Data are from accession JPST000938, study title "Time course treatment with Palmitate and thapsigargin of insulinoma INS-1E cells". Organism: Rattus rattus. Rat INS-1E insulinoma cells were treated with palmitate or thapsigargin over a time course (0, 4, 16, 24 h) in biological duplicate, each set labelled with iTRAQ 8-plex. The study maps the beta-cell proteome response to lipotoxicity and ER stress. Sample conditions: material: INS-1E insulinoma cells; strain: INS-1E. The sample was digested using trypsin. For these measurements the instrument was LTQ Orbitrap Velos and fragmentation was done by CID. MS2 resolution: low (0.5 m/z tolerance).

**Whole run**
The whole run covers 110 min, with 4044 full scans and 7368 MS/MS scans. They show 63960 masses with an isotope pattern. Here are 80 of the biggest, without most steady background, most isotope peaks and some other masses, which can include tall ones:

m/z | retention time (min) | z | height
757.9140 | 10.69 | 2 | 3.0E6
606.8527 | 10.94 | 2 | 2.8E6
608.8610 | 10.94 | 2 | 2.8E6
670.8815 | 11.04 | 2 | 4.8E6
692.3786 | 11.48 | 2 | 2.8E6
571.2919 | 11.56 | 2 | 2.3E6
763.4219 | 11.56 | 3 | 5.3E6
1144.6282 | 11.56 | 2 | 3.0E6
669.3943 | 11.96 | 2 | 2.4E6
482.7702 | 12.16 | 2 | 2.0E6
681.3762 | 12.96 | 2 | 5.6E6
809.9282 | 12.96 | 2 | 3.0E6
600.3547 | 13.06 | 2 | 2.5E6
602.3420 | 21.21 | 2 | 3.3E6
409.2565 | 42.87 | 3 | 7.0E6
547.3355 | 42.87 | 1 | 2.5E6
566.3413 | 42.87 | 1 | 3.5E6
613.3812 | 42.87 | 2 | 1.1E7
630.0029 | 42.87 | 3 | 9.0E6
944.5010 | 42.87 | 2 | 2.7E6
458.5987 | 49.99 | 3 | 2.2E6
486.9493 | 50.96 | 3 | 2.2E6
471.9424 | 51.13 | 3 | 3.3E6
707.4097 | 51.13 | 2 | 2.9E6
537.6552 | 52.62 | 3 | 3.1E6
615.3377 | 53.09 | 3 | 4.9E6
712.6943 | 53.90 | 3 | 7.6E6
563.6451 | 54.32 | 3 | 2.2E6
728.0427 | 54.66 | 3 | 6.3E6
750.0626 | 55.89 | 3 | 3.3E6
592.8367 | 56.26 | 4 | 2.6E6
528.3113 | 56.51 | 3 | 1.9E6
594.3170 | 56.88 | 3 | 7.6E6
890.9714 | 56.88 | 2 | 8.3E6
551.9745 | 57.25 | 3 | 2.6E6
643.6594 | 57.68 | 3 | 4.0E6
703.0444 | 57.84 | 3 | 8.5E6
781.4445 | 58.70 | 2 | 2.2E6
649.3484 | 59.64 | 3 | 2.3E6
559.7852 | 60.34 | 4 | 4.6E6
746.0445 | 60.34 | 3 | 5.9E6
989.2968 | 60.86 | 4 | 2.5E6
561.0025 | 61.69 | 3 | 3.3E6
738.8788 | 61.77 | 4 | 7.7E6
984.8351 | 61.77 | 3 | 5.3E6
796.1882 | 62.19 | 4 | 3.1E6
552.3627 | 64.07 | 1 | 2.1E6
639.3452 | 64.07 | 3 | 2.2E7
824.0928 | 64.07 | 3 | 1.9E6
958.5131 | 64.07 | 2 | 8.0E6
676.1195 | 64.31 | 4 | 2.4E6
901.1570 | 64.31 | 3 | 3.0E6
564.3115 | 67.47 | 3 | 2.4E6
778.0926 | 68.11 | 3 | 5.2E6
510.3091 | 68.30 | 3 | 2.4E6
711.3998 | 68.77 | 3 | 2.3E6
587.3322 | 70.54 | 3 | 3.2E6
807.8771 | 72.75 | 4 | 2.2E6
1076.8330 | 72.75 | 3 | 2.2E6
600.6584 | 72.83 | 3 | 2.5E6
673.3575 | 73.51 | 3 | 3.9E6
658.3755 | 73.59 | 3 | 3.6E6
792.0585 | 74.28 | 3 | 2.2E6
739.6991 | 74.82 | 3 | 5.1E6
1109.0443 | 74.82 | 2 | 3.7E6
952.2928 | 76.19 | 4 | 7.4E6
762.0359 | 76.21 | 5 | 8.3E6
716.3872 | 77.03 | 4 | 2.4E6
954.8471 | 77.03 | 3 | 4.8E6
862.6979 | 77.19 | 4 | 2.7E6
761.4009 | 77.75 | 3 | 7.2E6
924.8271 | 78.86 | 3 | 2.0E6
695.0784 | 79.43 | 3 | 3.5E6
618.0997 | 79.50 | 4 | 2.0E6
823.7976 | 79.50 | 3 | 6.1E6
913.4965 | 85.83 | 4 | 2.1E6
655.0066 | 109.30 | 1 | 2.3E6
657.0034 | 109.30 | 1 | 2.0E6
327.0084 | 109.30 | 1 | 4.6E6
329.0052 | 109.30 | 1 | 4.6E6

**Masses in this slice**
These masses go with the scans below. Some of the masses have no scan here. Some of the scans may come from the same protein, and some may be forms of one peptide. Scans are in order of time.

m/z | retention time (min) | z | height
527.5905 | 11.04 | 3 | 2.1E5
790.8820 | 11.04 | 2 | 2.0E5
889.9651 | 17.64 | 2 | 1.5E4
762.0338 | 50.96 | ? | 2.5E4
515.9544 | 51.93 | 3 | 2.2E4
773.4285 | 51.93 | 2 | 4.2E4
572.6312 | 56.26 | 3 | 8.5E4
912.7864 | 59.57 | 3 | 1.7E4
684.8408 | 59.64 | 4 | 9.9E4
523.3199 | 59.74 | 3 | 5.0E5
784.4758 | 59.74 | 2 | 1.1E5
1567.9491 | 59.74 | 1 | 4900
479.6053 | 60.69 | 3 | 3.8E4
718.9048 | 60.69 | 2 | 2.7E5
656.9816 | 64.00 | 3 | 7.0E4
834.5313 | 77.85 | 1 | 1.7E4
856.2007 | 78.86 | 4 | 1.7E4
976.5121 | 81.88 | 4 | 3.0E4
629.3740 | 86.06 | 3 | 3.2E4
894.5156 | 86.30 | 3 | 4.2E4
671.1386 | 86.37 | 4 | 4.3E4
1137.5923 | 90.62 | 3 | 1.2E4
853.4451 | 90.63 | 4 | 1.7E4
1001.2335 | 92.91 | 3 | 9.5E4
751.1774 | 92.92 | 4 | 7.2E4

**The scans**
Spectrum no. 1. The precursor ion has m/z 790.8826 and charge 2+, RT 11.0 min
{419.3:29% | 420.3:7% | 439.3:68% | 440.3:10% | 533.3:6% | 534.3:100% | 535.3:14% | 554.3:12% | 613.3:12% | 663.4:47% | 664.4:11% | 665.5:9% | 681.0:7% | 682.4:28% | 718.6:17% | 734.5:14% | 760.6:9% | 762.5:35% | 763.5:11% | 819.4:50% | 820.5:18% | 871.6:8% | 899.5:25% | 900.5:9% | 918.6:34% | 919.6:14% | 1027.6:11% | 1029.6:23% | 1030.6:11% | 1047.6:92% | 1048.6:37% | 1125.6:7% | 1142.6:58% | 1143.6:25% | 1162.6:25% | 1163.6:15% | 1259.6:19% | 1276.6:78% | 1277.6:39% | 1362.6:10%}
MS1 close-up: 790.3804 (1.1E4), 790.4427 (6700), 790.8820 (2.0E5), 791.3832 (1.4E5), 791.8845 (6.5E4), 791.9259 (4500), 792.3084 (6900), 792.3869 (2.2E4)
Peptide call: (+304.21)-NDEVHQDTYR (0.99)
From: TBC1 domain family, member 22a (Tbc1d22a, A0A8I5ZPV1, Rattus norvegicus)
Assigned peaks:
{419.3:29% <b1> | 420.3:7% <b1 M+1> | 439.3:68% <y3> | 440.3:10% <y3 M+1> | 533.3:6% <?> | 534.3:100% <b2> | 535.3:14% <b2 M+1> | 554.3:12% <y4> | 613.3:12% <?> | 663.4:47% <b3> | 664.4:11% <b3 M+1> | 665.5:9% <?> | 681.0:7% <?> | 682.4:28% <y5> | 718.6:17% <?> | 734.5:14% <a4> | 760.6:9% <?> | 762.5:35% <b4> | 763.5:11% <b4 M+1> | 819.4:50% <y6> | 820.5:18% <y6 M+1> | 871.6:8% <?> | 899.5:25% <b5> | 900.5:9% <b5 M+1> | 918.6:34% <y7> | 919.6:14% <y7 M+1> | 1027.6:11% <b6> | 1029.6:23% <y8-18> | 1030.6:11% <y8-18 M+1> | 1047.6:92% <y8> | 1048.6:37% <y8 M+1> | 1125.6:7% <b7-17> | 1142.6:58% <b7> | 1143.6:25% <b7 M+1> | 1162.6:25% <y9> | 1163.6:15% <y9 M+1> | 1259.6:19% <?> | 1276.6:78% <?> | 1277.6:39% <?> | 1362.6:10% <?>}

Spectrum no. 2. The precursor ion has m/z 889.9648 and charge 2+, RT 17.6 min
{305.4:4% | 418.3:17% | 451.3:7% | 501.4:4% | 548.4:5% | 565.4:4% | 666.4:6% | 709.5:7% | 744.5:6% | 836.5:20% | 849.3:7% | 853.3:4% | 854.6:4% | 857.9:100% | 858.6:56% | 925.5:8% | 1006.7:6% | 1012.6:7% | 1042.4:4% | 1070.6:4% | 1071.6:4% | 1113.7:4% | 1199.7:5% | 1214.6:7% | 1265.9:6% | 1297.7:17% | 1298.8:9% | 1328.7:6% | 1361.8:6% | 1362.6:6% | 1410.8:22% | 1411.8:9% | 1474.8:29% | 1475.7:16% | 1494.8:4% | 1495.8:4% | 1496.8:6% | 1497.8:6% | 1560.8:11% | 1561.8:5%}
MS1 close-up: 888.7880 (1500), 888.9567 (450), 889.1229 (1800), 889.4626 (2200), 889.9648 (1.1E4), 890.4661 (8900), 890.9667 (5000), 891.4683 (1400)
Peptide call: (+304.21)-IM(+15.99)TTSSEEEK(+304.21) (0.99)
From: Dystonin (Dst, A0A8I5ZQD4, Rattus norvegicus)
Assigned peaks:
{305.4:4% <?> | 418.3:17% <b1> | 451.3:7% <y1> | 501.4:4% <?> | 548.4:5% <?> | 565.4:4% <b2> | 666.4:6% <b3> | 709.5:7% <y3> | 744.5:6% <?> | 836.5:20% <b5-18> | 849.3:7% <?> | 853.3:4% <?> | 854.6:4% <b5> | 857.9:100% <?> | 858.6:56% <?> | 925.5:8% <y5> | 1006.7:6% <?> | 1012.6:7% <y6> | 1042.4:4% <?> | 1070.6:4% <b7> | 1071.6:4% <?> | 1113.7:4% <y7> | 1199.7:5% <b8> | 1214.6:7% <y8> | 1265.9:6% <?> | 1297.7:17% <?> | 1298.8:9% <?> | 1328.7:6% <b9> | 1361.8:6% <y9> | 1362.6:6% <?> | 1410.8:22% <?> | 1411.8:9% <?> | 1474.8:29% <?> | 1475.7:16% <?> | 1494.8:4% <?> | 1495.8:4% <?> | 1496.8:6% <?> | 1497.8:6% <?> | 1560.8:11% <?> | 1561.8:5% <?>}

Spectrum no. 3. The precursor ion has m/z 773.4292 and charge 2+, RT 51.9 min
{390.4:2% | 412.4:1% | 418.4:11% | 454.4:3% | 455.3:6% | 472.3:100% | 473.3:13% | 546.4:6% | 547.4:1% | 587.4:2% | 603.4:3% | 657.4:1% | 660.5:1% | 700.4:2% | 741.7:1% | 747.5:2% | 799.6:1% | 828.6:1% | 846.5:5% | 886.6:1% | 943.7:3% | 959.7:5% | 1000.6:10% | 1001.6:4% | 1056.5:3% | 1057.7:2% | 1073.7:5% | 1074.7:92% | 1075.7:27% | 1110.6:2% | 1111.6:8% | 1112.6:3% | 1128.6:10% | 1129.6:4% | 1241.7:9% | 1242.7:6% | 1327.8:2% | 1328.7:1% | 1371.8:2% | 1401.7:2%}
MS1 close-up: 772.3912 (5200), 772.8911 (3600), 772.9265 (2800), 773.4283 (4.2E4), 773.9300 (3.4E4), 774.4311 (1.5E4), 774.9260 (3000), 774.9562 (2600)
Peptide call: (+304.21)-IQGGSVLDPAER (0.99)
From: Dystonin (Dst, A0A8I5ZQD4, Rattus norvegicus)
Assigned peaks:
{390.4:2% <a1> | 412.4:1% <?> | 418.4:11% <b1> | 454.4:3% <y4-18> | 455.3:6% <y4-17> | 472.3:100% <y4> | 473.3:13% <y4 M+1> | 546.4:6% <b2> | 547.4:1% <b2 M+1> | 587.4:2% <y5> | 603.4:3% <b3> | 657.4:1% <?> | 660.5:1% <b4> | 700.4:2% <y6> | 741.7:1% <?> | 747.5:2% <b5> | 799.6:1% <?> | 828.6:1% <b6-18> | 846.5:5% <b6> | 886.6:1% <?> | 943.7:3% <y9> | 959.7:5% <b7> | 1000.6:10% <y10> | 1001.6:4% <y10 M+1> | 1056.5:3% <?> | 1057.7:2% <?> | 1073.7:5% <?> | 1074.7:92% <b8> | 1075.7:27% <b8 M+1> | 1110.6:2% <y11-18> | 1111.6:8% <y11-17> | 1112.6:3% <y11-17 M+1> | 1128.6:10% <y11> | 1129.6:4% <y11 M+1> | 1241.7:9% <?> | 1242.7:6% <?> | 1327.8:2% <?> | 1328.7:1% <?> | 1371.8:2% <b11> | 1401.7:2% <?>}

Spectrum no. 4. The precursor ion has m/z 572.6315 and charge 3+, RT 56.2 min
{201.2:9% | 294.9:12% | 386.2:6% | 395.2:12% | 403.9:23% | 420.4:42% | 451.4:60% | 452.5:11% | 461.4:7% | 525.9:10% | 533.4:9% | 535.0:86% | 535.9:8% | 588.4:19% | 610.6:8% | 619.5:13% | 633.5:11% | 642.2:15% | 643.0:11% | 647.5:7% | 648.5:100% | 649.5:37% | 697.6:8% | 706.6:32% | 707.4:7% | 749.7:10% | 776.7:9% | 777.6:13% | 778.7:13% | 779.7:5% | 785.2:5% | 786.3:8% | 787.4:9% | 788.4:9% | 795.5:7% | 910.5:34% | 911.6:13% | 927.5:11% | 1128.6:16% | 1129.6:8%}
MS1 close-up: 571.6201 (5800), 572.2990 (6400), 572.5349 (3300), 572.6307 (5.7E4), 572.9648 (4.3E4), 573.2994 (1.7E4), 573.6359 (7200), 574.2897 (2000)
Peptide call: (+304.21)-DLDFDW(+31.99)HK(+304.21) (0.90)
From: Dystonin (Dst, A0A8I5ZQD4, Rattus norvegicus)
Assigned peaks:
{201.2:9% <?> | 294.9:12% <y2^2> | 386.2:6% <?> | 395.2:12% <?> | 403.9:23% <y3^2> | 420.4:42% <b1> | 451.4:60% <y1> | 452.5:11% <y1 M+1> | 461.4:7% <y4^2> | 525.9:10% <y5-18^2> | 533.4:9% <b2> | 535.0:86% <y5^2> | 535.9:8% <?> | 588.4:19% <y2> | 610.6:8% <?> | 619.5:13% <?> | 633.5:11% <b7^2> | 642.2:15% <?> | 643.0:11% <?> | 647.5:7% <?> | 648.5:100% <b3> | 649.5:37% <b3 M+1> | 697.6:8% <?> | 706.6:32% <?> | 707.4:7% <?> | 749.7:10% <?> | 776.7:9% <?> | 777.6:13% <?> | 778.7:13% <?> | 779.7:5% <?> | 785.2:5% <?> | 786.3:8% <?> | 787.4:9% <?> | 788.4:9% <?> | 795.5:7% <b4> | 910.5:34% <b5> | 911.6:13% <b5 M+1> | 927.5:11% <?> | 1128.6:16% <b6> | 1129.6:8% <b6 M+1>}

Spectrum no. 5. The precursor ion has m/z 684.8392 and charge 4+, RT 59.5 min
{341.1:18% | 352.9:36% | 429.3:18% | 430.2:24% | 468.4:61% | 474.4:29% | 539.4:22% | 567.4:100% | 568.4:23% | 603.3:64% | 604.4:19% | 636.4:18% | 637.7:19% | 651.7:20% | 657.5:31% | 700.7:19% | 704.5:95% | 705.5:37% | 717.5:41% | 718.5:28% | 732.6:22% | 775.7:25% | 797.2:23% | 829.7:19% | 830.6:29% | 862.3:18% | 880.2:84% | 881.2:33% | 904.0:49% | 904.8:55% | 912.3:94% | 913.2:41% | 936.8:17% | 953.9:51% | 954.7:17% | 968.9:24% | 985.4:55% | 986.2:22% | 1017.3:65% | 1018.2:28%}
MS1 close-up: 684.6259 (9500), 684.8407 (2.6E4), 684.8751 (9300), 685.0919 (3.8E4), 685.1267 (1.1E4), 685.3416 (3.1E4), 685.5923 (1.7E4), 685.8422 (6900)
Peptide call: (+304.21)-YVHPLTEEAIEEM(+15.99)ERDGLER (0.90)
From: Ferrochelatase (Fech, A0A8I6GEM4, Rattus norvegicus)
Assigned peaks:
{341.1:18% <?> | 352.9:36% <b3^2> | 429.3:18% <?> | 430.2:24% <?> | 468.4:61% <b1> | 474.4:29% <y4> | 539.4:22% <a2> | 567.4:100% <b2> | 568.4:23% <b2 M+1> | 603.3:64% <?> | 604.4:19% <?> | 636.4:18% <?> | 637.7:19% <b8^2> | 651.7:20% <?> | 657.5:31% <?> | 700.7:19% <?> | 704.5:95% <b3> | 705.5:37% <b3 M+1> | 717.5:41% <?> | 718.5:28% <?> | 732.6:22% <y12^2> | 775.7:25% <?> | 797.2:23% <y13^2> | 829.7:19% <?> | 830.6:29% <?> | 862.3:18% <?> | 880.2:84% <?> | 881.2:33% <?> | 904.0:49% <?> | 904.8:55% <?> | 912.3:94% <y15^2> | 913.2:41% <?> | 936.8:17% <?> | 953.9:51% <?> | 954.7:17% <?> | 968.9:24% <y16^2> | 985.4:55% <?> | 986.2:22% <?> | 1017.3:65% <y17^2> | 1018.2:28% <?>}

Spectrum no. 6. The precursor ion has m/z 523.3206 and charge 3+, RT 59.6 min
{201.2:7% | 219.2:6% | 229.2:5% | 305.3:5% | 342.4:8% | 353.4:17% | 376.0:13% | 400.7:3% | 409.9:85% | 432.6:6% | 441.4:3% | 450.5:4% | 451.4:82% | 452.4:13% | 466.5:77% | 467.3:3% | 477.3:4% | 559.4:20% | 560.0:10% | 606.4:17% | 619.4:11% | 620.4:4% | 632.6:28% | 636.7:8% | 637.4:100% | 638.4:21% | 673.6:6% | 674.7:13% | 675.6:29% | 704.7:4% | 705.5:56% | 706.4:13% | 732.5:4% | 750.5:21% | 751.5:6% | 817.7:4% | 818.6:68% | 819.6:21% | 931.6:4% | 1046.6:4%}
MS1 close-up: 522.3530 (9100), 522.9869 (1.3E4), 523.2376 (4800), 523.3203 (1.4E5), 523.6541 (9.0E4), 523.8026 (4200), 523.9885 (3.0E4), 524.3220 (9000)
Peptide call: (+304.21)-TAEVLLDAK(+304.21) (0.99)
From: Dystonin (Dst, A0A8I5ZQD4, Rattus norvegicus)
Assigned peaks:
{201.2:7% <?> | 219.2:6% <?> | 229.2:5% <?> | 305.3:5% <?> | 342.4:8% <?> | 353.4:17% <b4^2> | 376.0:13% <y4^2> | 400.7:3% <?> | 409.9:85% <b5^2> | 432.6:6% <?> | 441.4:3% <?> | 450.5:4% <?> | 451.4:82% <y1> | 452.4:13% <y1 M+1> | 466.5:77% <b6^2> | 467.3:3% <?> | 477.3:4% <b2> | 559.4:20% <b8^2> | 560.0:10% <?> | 606.4:17% <b3> | 619.4:11% <y3-18> | 620.4:4% <?> | 632.6:28% <?> | 636.7:8% <?> | 637.4:100% <y3> | 638.4:21% <y3 M+1> | 673.6:6% <?> | 674.7:13% <?> | 675.6:29% <?> | 704.7:4% <?> | 705.5:56% <b4> | 706.4:13% <b4 M+1> | 732.5:4% <y4-18> | 750.5:21% <y4> | 751.5:6% <y4 M+1> | 817.7:4% <?> | 818.6:68% <b5> | 819.6:21% <b5 M+1> | 931.6:4% <b6> | 1046.6:4% <b7>}

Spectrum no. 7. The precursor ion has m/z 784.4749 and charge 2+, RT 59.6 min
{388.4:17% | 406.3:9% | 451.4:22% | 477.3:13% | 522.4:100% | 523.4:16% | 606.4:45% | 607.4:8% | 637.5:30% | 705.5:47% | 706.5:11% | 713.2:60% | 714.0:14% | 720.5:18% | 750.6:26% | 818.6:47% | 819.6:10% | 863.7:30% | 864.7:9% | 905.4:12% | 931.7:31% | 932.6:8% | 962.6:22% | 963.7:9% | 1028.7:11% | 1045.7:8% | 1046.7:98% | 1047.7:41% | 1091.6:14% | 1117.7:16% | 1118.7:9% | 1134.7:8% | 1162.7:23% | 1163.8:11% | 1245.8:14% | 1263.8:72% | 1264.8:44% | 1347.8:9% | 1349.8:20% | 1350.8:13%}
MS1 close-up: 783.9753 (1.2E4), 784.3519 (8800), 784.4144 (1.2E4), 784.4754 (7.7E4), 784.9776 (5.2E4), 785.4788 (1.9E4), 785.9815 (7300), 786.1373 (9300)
The same neutral mass as scan 6, in a different charge state and at about the same time. Shared peaks include scan 6's b3, b4, b5, b6, b7, y1, y3 and y4.
Peptide call: (+304.21)-TAEVLLDAK(+304.21) (0.99)
From: Dystonin (Dst, A0A8I5ZQD4, Rattus norvegicus)
Assigned peaks:
{388.4:17% <?> | 406.3:9% <b1> | 451.4:22% <y1> | 477.3:13% <b2> | 522.4:100% <y2> | 523.4:16% <y2 M+1> | 606.4:45% <b3> | 607.4:8% <b3 M+1> | 637.5:30% <y3> | 705.5:47% <b4> | 706.5:11% <b4 M+1> | 713.2:60% <?> | 714.0:14% <?> | 720.5:18% <?> | 750.6:26% <y4> | 818.6:47% <b5> | 819.6:10% <b5 M+1> | 863.7:30% <y5> | 864.7:9% <y5 M+1> | 905.4:12% <?> | 931.7:31% <b6> | 932.6:8% <b6 M+1> | 962.6:22% <y6> | 963.7:9% <y6 M+1> | 1028.7:11% <b7-18> | 1045.7:8% <?> | 1046.7:98% <b7> | 1047.7:41% <b7 M+1> | 1091.6:14% <y7> | 1117.7:16% <b8> | 1118.7:9% <b8 M+1> | 1134.7:8% <?> | 1162.7:23% <y8> | 1163.8:11% <y8 M+1> | 1245.8:14% <?> | 1263.8:72% <?> | 1264.8:44% <?> | 1347.8:9% <?> | 1349.8:20% <?> | 1350.8:13% <?>}

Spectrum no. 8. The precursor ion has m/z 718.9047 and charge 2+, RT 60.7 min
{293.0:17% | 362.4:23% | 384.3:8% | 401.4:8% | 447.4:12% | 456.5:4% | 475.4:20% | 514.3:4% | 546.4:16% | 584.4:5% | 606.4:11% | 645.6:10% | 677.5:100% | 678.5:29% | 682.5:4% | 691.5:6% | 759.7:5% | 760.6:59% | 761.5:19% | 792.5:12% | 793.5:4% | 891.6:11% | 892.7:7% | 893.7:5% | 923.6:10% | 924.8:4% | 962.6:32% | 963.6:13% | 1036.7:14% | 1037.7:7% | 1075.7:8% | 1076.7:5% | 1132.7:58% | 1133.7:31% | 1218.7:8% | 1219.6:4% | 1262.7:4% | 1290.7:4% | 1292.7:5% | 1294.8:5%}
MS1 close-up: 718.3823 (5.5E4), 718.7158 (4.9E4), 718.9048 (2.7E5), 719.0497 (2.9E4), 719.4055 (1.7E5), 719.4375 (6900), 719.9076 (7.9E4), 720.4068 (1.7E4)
Peptide call: (+304.21)-GIAVDYLPER (0.99)
From: Prolyl 4-hydroxylase subunit alpha-1 (P4ha1, P54001, Rattus norvegicus)
Assigned peaks:
{293.0:17% <?> | 362.4:23% <b1> | 384.3:8% <y3-17> | 401.4:8% <y3> | 447.4:12% <a2> | 456.5:4% <?> | 475.4:20% <b2> | 514.3:4% <y4> | 546.4:16% <b3> | 584.4:5% <?> | 606.4:11% <?> | 645.6:10% <b4> | 677.5:100% <y5> | 678.5:29% <y5 M+1> | 682.5:4% <?> | 691.5:6% <?> | 759.7:5% <?> | 760.6:59% <b5> | 761.5:19% <b5 M+1> | 792.5:12% <y6> | 793.5:4% <y6 M+1> | 891.6:11% <y7> | 892.7:7% <y7 M+1> | 893.7:5% <?> | 923.6:10% <b6> | 924.8:4% <b6 M+1> | 962.6:32% <y8> | 963.6:13% <y8 M+1> | 1036.7:14% <b7> | 1037.7:7% <b7 M+1> | 1075.7:8% <y9> | 1076.7:5% <y9 M+1> | 1132.7:58% <?> | 1133.7:31% <?> | 1218.7:8% <?> | 1219.6:4% <?> | 1262.7:4% <b9> | 1290.7:4% <?> | 1292.7:5% <?> | 1294.8:5% <?>}

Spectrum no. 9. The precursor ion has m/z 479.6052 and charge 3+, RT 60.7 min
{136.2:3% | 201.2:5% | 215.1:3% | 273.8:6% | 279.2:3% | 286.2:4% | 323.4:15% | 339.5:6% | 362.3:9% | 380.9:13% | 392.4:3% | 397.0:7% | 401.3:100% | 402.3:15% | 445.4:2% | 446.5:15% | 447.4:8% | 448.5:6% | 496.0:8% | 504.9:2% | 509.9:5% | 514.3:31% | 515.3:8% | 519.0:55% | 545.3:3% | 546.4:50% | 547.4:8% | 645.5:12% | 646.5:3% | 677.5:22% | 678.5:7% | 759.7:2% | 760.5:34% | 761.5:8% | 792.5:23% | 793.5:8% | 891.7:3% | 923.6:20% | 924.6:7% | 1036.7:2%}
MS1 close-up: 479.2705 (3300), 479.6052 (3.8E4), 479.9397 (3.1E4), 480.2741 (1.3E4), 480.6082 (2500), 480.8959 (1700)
The same neutral mass as scan 8, at another charge and at about the same time. Shared peaks include scan 8's b5, b6, b7, y3, y4, y5, y6 and y7.
Peptide call: (+304.21)-GIAVDYLPER (0.99)
From: Prolyl 4-hydroxylase subunit alpha-1 (P4ha1, P54001, Rattus norvegicus)
Assigned peaks:
{136.2:3% <Imm-Y> | 201.2:5% <y3^2> | 215.1:3% <?> | 273.8:6% <?> | 279.2:3% <?> | 286.2:4% <y2-18> | 323.4:15% <b4^2> | 339.5:6% <y5^2> | 362.3:9% <b1> | 380.9:13% <b5^2> | 392.4:3% <?> | 397.0:7% <y6^2> | 401.3:100% <y3> | 402.3:15% <y3 M+1> | 445.4:2% <?> | 446.5:15% <y7^2> | 447.4:8% <?> | 448.5:6% <?> | 496.0:8% <?> | 504.9:2% <?> | 509.9:5% <b7-18^2> | 514.3:31% <y4> | 515.3:8% <y4 M+1> | 519.0:55% <b7^2> | 545.3:3% <?> | 546.4:50% <b3> | 547.4:8% <b3 M+1> | 645.5:12% <b4> | 646.5:3% <b4 M+1> | 677.5:22% <y5> | 678.5:7% <y5 M+1> | 759.7:2% <?> | 760.5:34% <b5> | 761.5:8% <b5 M+1> | 792.5:23% <y6> | 793.5:8% <y6 M+1> | 891.7:3% <y7> | 923.6:20% <b6> | 924.6:7% <b6 M+1> | 1036.7:2% <b7>}

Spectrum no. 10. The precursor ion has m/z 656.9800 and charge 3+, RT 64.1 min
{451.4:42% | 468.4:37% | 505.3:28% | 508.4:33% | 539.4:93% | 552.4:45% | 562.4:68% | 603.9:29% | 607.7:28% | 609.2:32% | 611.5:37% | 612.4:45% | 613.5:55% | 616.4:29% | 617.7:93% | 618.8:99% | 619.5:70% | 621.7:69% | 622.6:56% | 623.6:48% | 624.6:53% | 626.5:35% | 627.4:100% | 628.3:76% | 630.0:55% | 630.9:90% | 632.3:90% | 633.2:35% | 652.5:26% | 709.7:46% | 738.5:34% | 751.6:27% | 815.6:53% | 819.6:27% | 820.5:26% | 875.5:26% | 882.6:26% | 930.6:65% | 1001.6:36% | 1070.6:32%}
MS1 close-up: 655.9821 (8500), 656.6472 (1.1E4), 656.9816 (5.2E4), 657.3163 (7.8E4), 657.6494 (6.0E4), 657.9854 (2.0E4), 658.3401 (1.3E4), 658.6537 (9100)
Peptide call: none found

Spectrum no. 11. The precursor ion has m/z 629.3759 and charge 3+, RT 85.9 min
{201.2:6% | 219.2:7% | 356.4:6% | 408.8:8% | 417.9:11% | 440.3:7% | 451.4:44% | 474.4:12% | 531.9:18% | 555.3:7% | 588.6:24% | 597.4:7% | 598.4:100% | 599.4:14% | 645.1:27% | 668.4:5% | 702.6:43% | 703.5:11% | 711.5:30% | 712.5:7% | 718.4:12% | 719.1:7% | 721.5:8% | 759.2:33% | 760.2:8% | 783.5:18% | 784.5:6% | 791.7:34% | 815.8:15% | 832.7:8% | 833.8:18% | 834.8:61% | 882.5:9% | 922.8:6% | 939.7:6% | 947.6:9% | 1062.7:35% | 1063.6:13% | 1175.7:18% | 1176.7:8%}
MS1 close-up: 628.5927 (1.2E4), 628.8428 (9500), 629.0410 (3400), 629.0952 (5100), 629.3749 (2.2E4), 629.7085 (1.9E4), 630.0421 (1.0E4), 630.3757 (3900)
Peptide call: (+304.21)-SVETLLDLIM(+15.99)K(+304.21) (0.99)
From: Ras-related protein Rab-27B (Rab27b, Q99P74, Rattus norvegicus)
Assigned peaks:
{201.2:6% <?> | 219.2:7% <?> | 356.4:6% <y3^2> | 408.8:8% <b5-18^2> | 417.9:11% <b5^2> | 440.3:7% <?> | 451.4:44% <y1> | 474.4:12% <b6^2> | 531.9:18% <b7^2> | 555.3:7% <?> | 588.6:24% <b8^2> | 597.4:7% <?> | 598.4:100% <y2> | 599.4:14% <y2 M+1> | 645.1:27% <b9^2> | 668.4:5% <?> | 702.6:43% <?> | 703.5:11% <?> | 711.5:30% <y3> | 712.5:7% <y3 M+1> | 718.4:12% <b10^2> | 719.1:7% <?> | 721.5:8% <b4> | 759.2:33% <?> | 760.2:8% <?> | 783.5:18% <?> | 784.5:6% <?> | 791.7:34% <?> | 815.8:15% <?> | 832.7:8% <?> | 833.8:18% <?> | 834.8:61% <?> | 882.5:9% <?> | 922.8:6% <?> | 939.7:6% <y5> | 947.6:9% <b6> | 1062.7:35% <b7> | 1063.6:13% <b7 M+1> | 1175.7:18% <b8> | 1176.7:8% <b8 M+1>}

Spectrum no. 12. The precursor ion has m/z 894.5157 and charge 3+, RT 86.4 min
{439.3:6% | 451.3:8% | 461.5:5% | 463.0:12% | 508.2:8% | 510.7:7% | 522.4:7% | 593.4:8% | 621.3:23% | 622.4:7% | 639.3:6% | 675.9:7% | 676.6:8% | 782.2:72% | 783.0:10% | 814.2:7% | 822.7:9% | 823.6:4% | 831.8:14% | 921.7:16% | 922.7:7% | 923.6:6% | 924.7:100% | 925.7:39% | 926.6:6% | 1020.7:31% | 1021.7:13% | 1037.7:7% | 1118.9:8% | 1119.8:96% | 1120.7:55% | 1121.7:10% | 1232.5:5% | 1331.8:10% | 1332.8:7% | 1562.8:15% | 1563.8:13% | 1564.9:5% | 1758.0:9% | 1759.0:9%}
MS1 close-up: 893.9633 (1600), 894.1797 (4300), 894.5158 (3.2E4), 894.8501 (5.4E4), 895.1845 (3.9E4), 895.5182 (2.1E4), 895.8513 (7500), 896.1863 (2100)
Peptide call: (+304.21)-SFLIGVVVPDPESLPSFAAK(+304.21) (0.99)
From: Long-chain-fatty-acid--CoA ligase 5 (Acsl5, O88813, Rattus norvegicus)
Assigned peaks:
{439.3:6% <?> | 451.3:8% <y1> | 461.5:5% <b6^2> | 463.0:12% <y6^2> | 508.2:8% <?> | 510.7:7% <?> | 522.4:7% <y2> | 593.4:8% <y3> | 621.3:23% <?> | 622.4:7% <?> | 639.3:6% <?> | 675.9:7% <y10^2> | 676.6:8% <?> | 782.2:72% <y12^2> | 783.0:10% <?> | 814.2:7% <b13-18^2> | 822.7:9% <b5 or y13-18^2> | 823.6:4% <?> | 831.8:14% <y13^2> | 921.7:16% <b6> | 922.7:7% <b6 M+1> | 923.6:6% <?> | 924.7:100% <y6> | 925.7:39% <y6 M+1> | 926.6:6% <?> | 1020.7:31% <b7> | 1021.7:13% <b7 M+1> | 1037.7:7% <y7> | 1118.9:8% <?> | 1119.8:96% <b8> | 1120.7:55% <b8 M+1> | 1121.7:10% <?> | 1232.5:5% <?> | 1331.8:10% <b10> | 1332.8:7% <b10 M+1> | 1562.8:15% <y12> | 1563.8:13% <y12 M+1> | 1564.9:5% <?> | 1758.0:9% <b14> | 1759.0:9% <b14 M+1>}

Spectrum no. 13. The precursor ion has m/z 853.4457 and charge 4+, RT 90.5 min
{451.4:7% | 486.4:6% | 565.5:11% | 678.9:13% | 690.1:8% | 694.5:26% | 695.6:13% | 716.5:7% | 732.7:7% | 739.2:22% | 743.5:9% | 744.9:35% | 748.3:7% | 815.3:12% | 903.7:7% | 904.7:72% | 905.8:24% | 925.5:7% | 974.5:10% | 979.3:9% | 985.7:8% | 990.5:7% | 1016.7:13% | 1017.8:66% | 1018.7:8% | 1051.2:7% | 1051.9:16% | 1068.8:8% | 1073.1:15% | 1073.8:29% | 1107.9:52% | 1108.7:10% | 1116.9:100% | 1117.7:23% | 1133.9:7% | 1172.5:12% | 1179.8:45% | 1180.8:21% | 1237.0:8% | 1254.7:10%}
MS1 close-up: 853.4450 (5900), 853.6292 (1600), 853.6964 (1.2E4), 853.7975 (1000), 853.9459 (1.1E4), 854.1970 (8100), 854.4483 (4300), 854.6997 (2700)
Peptide call: (+304.21)-FLEPIFQPTPEDVTISYLPLAHM(+15.99)FER (0.90)
From: Long-chain-fatty-acid--CoA ligase 5 (Acsl5, O88813, Rattus norvegicus)
Assigned peaks:
{451.4:7% <y3> | 486.4:6% <?> | 565.5:11% <b2 or y9^2> | 678.9:13% <y17^3> | 690.1:8% <?> | 694.5:26% <b3> | 695.6:13% <b3 M+1> | 716.5:7% <?> | 732.7:7% <?> | 739.2:22% <?> | 743.5:9% <?> | 744.9:35% <y19^3> | 748.3:7% <?> | 815.3:12% <?> | 903.7:7% <?> | 904.7:72% <b5 or y15^2> | 905.8:24% <?> | 925.5:7% <?> | 974.5:10% <?> | 979.3:9% <?> | 985.7:8% <?> | 990.5:7% <?> | 1016.7:13% <y8> | 1017.8:66% <y17^2> | 1018.7:8% <?> | 1051.2:7% <b16-18^2> | 1051.9:16% <?> | 1068.8:8% <?> | 1073.1:15% <?> | 1073.8:29% <?> | 1107.9:52% <?> | 1108.7:10% <?> | 1116.9:100% <y19^2> | 1117.7:23% <?> | 1133.9:7% <?> | 1172.5:12% <?> | 1179.8:45% <b7> | 1180.8:21% <?> | 1237.0:8% <?> | 1254.7:10% <?>}

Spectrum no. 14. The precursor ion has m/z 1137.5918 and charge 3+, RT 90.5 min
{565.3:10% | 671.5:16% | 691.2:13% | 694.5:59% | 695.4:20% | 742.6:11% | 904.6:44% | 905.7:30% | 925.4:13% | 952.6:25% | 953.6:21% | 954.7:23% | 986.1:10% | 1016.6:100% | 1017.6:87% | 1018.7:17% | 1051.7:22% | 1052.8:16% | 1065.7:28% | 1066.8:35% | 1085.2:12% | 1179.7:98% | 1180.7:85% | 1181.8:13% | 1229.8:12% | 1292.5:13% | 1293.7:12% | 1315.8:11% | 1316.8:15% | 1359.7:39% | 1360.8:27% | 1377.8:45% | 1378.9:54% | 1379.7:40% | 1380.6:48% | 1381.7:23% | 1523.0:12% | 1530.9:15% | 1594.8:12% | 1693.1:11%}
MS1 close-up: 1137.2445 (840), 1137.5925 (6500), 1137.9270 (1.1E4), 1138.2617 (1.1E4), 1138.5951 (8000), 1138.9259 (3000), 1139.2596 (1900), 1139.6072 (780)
Same neutral mass as scan 13, at another charge and at about the same time. The peaks in common include that scan's b3, b7 and y8.
Peptide call: (+304.21)-FLEPIFQPTPEDVTISYLPLAHM(+15.99)FER (0.90)
From: Long-chain-fatty-acid--CoA ligase 5 (Acsl5, O88813, Rattus norvegicus)
Assigned peaks:
{565.3:10% <?> | 671.5:16% <?> | 691.2:13% <?> | 694.5:59% <b3> | 695.4:20% <b3 M+1> | 742.6:11% <?> | 904.6:44% <b5 or y15^2> | 905.7:30% <?> | 925.4:13% <?> | 952.6:25% <?> | 953.6:21% <?> | 954.7:23% <?> | 986.1:10% <?> | 1016.6:100% <y8> | 1017.6:87% <?> | 1018.7:17% <?> | 1051.7:22% <b6> | 1052.8:16% <b6 M+1> | 1065.7:28% <?> | 1066.8:35% <?> | 1085.2:12% <?> | 1179.7:98% <b7> | 1180.7:85% <?> | 1181.8:13% <?> | 1229.8:12% <?> | 1292.5:13% <?> | 1293.7:12% <?> | 1315.8:11% <?> | 1316.8:15% <?> | 1359.7:39% <?> | 1360.8:27% <?> | 1377.8:45% <b9> | 1378.9:54% <?> | 1379.7:40% <y11> | 1380.6:48% <?> | 1381.7:23% <?> | 1523.0:12% <?> | 1530.9:15% <?> | 1594.8:12% <?> | 1693.1:11% <?>}

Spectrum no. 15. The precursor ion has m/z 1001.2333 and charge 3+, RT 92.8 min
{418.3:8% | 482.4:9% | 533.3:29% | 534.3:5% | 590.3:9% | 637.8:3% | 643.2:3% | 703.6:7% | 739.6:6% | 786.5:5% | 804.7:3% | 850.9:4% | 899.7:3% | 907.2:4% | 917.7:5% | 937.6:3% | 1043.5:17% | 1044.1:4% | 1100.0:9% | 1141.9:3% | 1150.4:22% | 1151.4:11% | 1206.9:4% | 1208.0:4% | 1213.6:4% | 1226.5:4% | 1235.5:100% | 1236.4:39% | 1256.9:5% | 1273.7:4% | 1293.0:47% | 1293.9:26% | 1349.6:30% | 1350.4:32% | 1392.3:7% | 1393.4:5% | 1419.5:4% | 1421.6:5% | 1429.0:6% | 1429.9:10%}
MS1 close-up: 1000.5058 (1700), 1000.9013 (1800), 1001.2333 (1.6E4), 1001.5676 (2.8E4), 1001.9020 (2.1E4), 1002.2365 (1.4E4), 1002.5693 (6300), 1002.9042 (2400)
Peptide call: (+304.21)-IDGITIGQSLAILEYLEETRPIPR (0.90)
From: Maleylacetoacetate isomerase (Gstz1, P57113, Rattus norvegicus)
Assigned peaks:
{418.3:8% <b1> | 482.4:9% <y4> | 533.3:29% <b2> | 534.3:5% <b2 M+1> | 590.3:9% <b3> | 637.8:3% <?> | 643.2:3% <?> | 703.6:7% <b4> | 739.6:6% <y6> | 786.5:5% <b5-18> | 804.7:3% <b5> | 850.9:4% <?> | 899.7:3% <b6-18> | 907.2:4% <y15^2> | 917.7:5% <b6> | 937.6:3% <b15-18^2> | 1043.5:17% <y18^2> | 1044.1:4% <?> | 1100.0:9% <y19^2> | 1141.9:3% <?> | 1150.4:22% <y20^2> | 1151.4:11% <?> | 1206.9:4% <y21^2> | 1208.0:4% <?> | 1213.6:4% <?> | 1226.5:4% <?> | 1235.5:100% <y22^2> | 1236.4:39% <?> | 1256.9:5% <?> | 1273.7:4% <y10> | 1293.0:47% <y23^2> | 1293.9:26% <?> | 1349.6:30% <?> | 1350.4:32% <?> | 1392.3:7% <?> | 1393.4:5% <?> | 1419.5:4% <?> | 1421.6:5% <?> | 1429.0:6% <?> | 1429.9:10% <?>}

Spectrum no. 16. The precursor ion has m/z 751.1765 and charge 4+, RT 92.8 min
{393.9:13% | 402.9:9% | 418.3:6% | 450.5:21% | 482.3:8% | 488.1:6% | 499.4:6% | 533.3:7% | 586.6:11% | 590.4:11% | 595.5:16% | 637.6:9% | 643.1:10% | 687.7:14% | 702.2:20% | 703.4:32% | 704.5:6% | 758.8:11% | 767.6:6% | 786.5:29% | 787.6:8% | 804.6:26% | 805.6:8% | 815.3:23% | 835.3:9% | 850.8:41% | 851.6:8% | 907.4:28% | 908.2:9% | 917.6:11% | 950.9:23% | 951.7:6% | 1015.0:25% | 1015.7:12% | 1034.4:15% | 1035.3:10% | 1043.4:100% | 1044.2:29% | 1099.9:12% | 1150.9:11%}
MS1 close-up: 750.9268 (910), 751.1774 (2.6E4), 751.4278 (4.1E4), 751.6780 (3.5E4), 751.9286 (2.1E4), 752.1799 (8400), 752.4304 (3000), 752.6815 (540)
Same neutral mass as scan 15, at another charge and at about the same time. Recurring here: scan 15's b3, b4, b5, b6, y4, y15^2, y18^2 and y19^2.
Peptide call: (+304.21)-IDGITIGQSLAILEYLEETRPIPR (0.99)
From: Maleylacetoacetate isomerase (Gstz1, P57113, Rattus norvegicus)
Assigned peaks:
{393.9:13% <?> | 402.9:9% <b5^2> | 418.3:6% <b1> | 450.5:21% <?> | 482.3:8% <y4> | 488.1:6% <b7^2> | 499.4:6% <y8^2> | 533.3:7% <b2> | 586.6:11% <?> | 590.4:11% <b3> | 595.5:16% <?> | 637.6:9% <y10^2> | 643.1:10% <?> | 687.7:14% <?> | 702.2:20% <y11^2> | 703.4:32% <b4> | 704.5:6% <b4 M+1> | 758.8:11% <y12^2> | 767.6:6% <?> | 786.5:29% <b5-18> | 787.6:8% <b5-18 M+1> | 804.6:26% <b5> | 805.6:8% <b5 M+1> | 815.3:23% <y13^2> | 835.3:9% <?> | 850.8:41% <y14^2> | 851.6:8% <?> | 907.4:28% <y15^2> | 908.2:9% <?> | 917.6:11% <b6> | 950.9:23% <y16^2> | 951.7:6% <?> | 1015.0:25% <y17^2> | 1015.7:12% <?> | 1034.4:15% <?> | 1035.3:10% <?> | 1043.4:100% <y18^2> | 1044.2:29% <?> | 1099.9:12% <y19^2> | 1150.9:11% <?>}

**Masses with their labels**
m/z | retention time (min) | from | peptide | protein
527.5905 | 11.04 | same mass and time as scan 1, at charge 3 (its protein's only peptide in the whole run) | (+304.21)-NDEVHQDTYR | Tbc1d22a (rests on one peptide)
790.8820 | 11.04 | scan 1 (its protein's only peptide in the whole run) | (+304.21)-NDEVHQDTYR | Tbc1d22a (rests on one peptide)
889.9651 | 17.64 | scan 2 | (+304.21)-IM(+15.99)TTSSEEEK(+304.21) | Dst
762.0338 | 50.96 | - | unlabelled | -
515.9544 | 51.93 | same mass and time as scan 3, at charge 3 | (+304.21)-IQGGSVLDPAER | Dst
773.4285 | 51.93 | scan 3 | (+304.21)-IQGGSVLDPAER | Dst
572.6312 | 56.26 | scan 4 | (+304.21)-DLDFDW(+31.99)HK(+304.21) | Dst
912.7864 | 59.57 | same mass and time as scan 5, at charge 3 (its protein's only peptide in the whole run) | (+304.21)-YVHPLTEEAIEEM(+15.99)ERDGLER | Fech (rests on one peptide)
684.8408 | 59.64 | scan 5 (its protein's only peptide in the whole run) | (+304.21)-YVHPLTEEAIEEM(+15.99)ERDGLER | Fech (rests on one peptide)
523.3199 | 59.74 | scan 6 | (+304.21)-TAEVLLDAK(+304.21) | Dst
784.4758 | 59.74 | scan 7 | (+304.21)-TAEVLLDAK(+304.21) | Dst
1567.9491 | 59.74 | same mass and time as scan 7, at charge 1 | (+304.21)-TAEVLLDAK(+304.21) | Dst
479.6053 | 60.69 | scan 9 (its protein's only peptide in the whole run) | (+304.21)-GIAVDYLPER | P4ha1 (rests on one peptide)
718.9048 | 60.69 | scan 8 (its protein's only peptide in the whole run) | (+304.21)-GIAVDYLPER | P4ha1 (rests on one peptide)
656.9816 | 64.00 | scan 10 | unlabelled | -
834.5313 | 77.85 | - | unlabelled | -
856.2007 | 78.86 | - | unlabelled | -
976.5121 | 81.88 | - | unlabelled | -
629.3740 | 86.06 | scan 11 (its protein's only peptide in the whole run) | (+304.21)-SVETLLDLIM(+15.99)K(+304.21) | Rab27b (rests on one peptide)
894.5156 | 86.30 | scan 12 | (+304.21)-SFLIGVVVPDPESLPSFAAK(+304.21) | Acsl5
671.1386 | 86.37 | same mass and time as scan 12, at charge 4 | (+304.21)-SFLIGVVVPDPESLPSFAAK(+304.21) | Acsl5
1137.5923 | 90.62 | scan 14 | (+304.21)-FLEPIFQPTPEDVTISYLPLAHM(+15.99)FER | Acsl5
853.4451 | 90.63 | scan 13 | (+304.21)-FLEPIFQPTPEDVTISYLPLAHM(+15.99)FER | Acsl5
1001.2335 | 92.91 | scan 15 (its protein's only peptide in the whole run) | (+304.21)-IDGITIGQSLAILEYLEETRPIPR | Gstz1 (rests on one peptide)
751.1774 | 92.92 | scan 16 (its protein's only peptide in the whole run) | (+304.21)-IDGITIGQSLAILEYLEETRPIPR | Gstz1 (rests on one peptide)

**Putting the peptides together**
- Scans 2, 3, 4, 6 and 7: 4 peptides of Dystonin (Dst, A0A8I5ZQD4, Rattus norvegicus). These scans cover residues 191-202, 1431-1438, 4202-4210 and 5988-5997 of its 7701 residues.
- Scans 12, 13 and 14: 2 peptides of Long-chain-fatty-acid--CoA ligase 5 (Acsl5, O88813, Rattus norvegicus). These scans cover residues 288-313 and 580-599 of its 683 residues.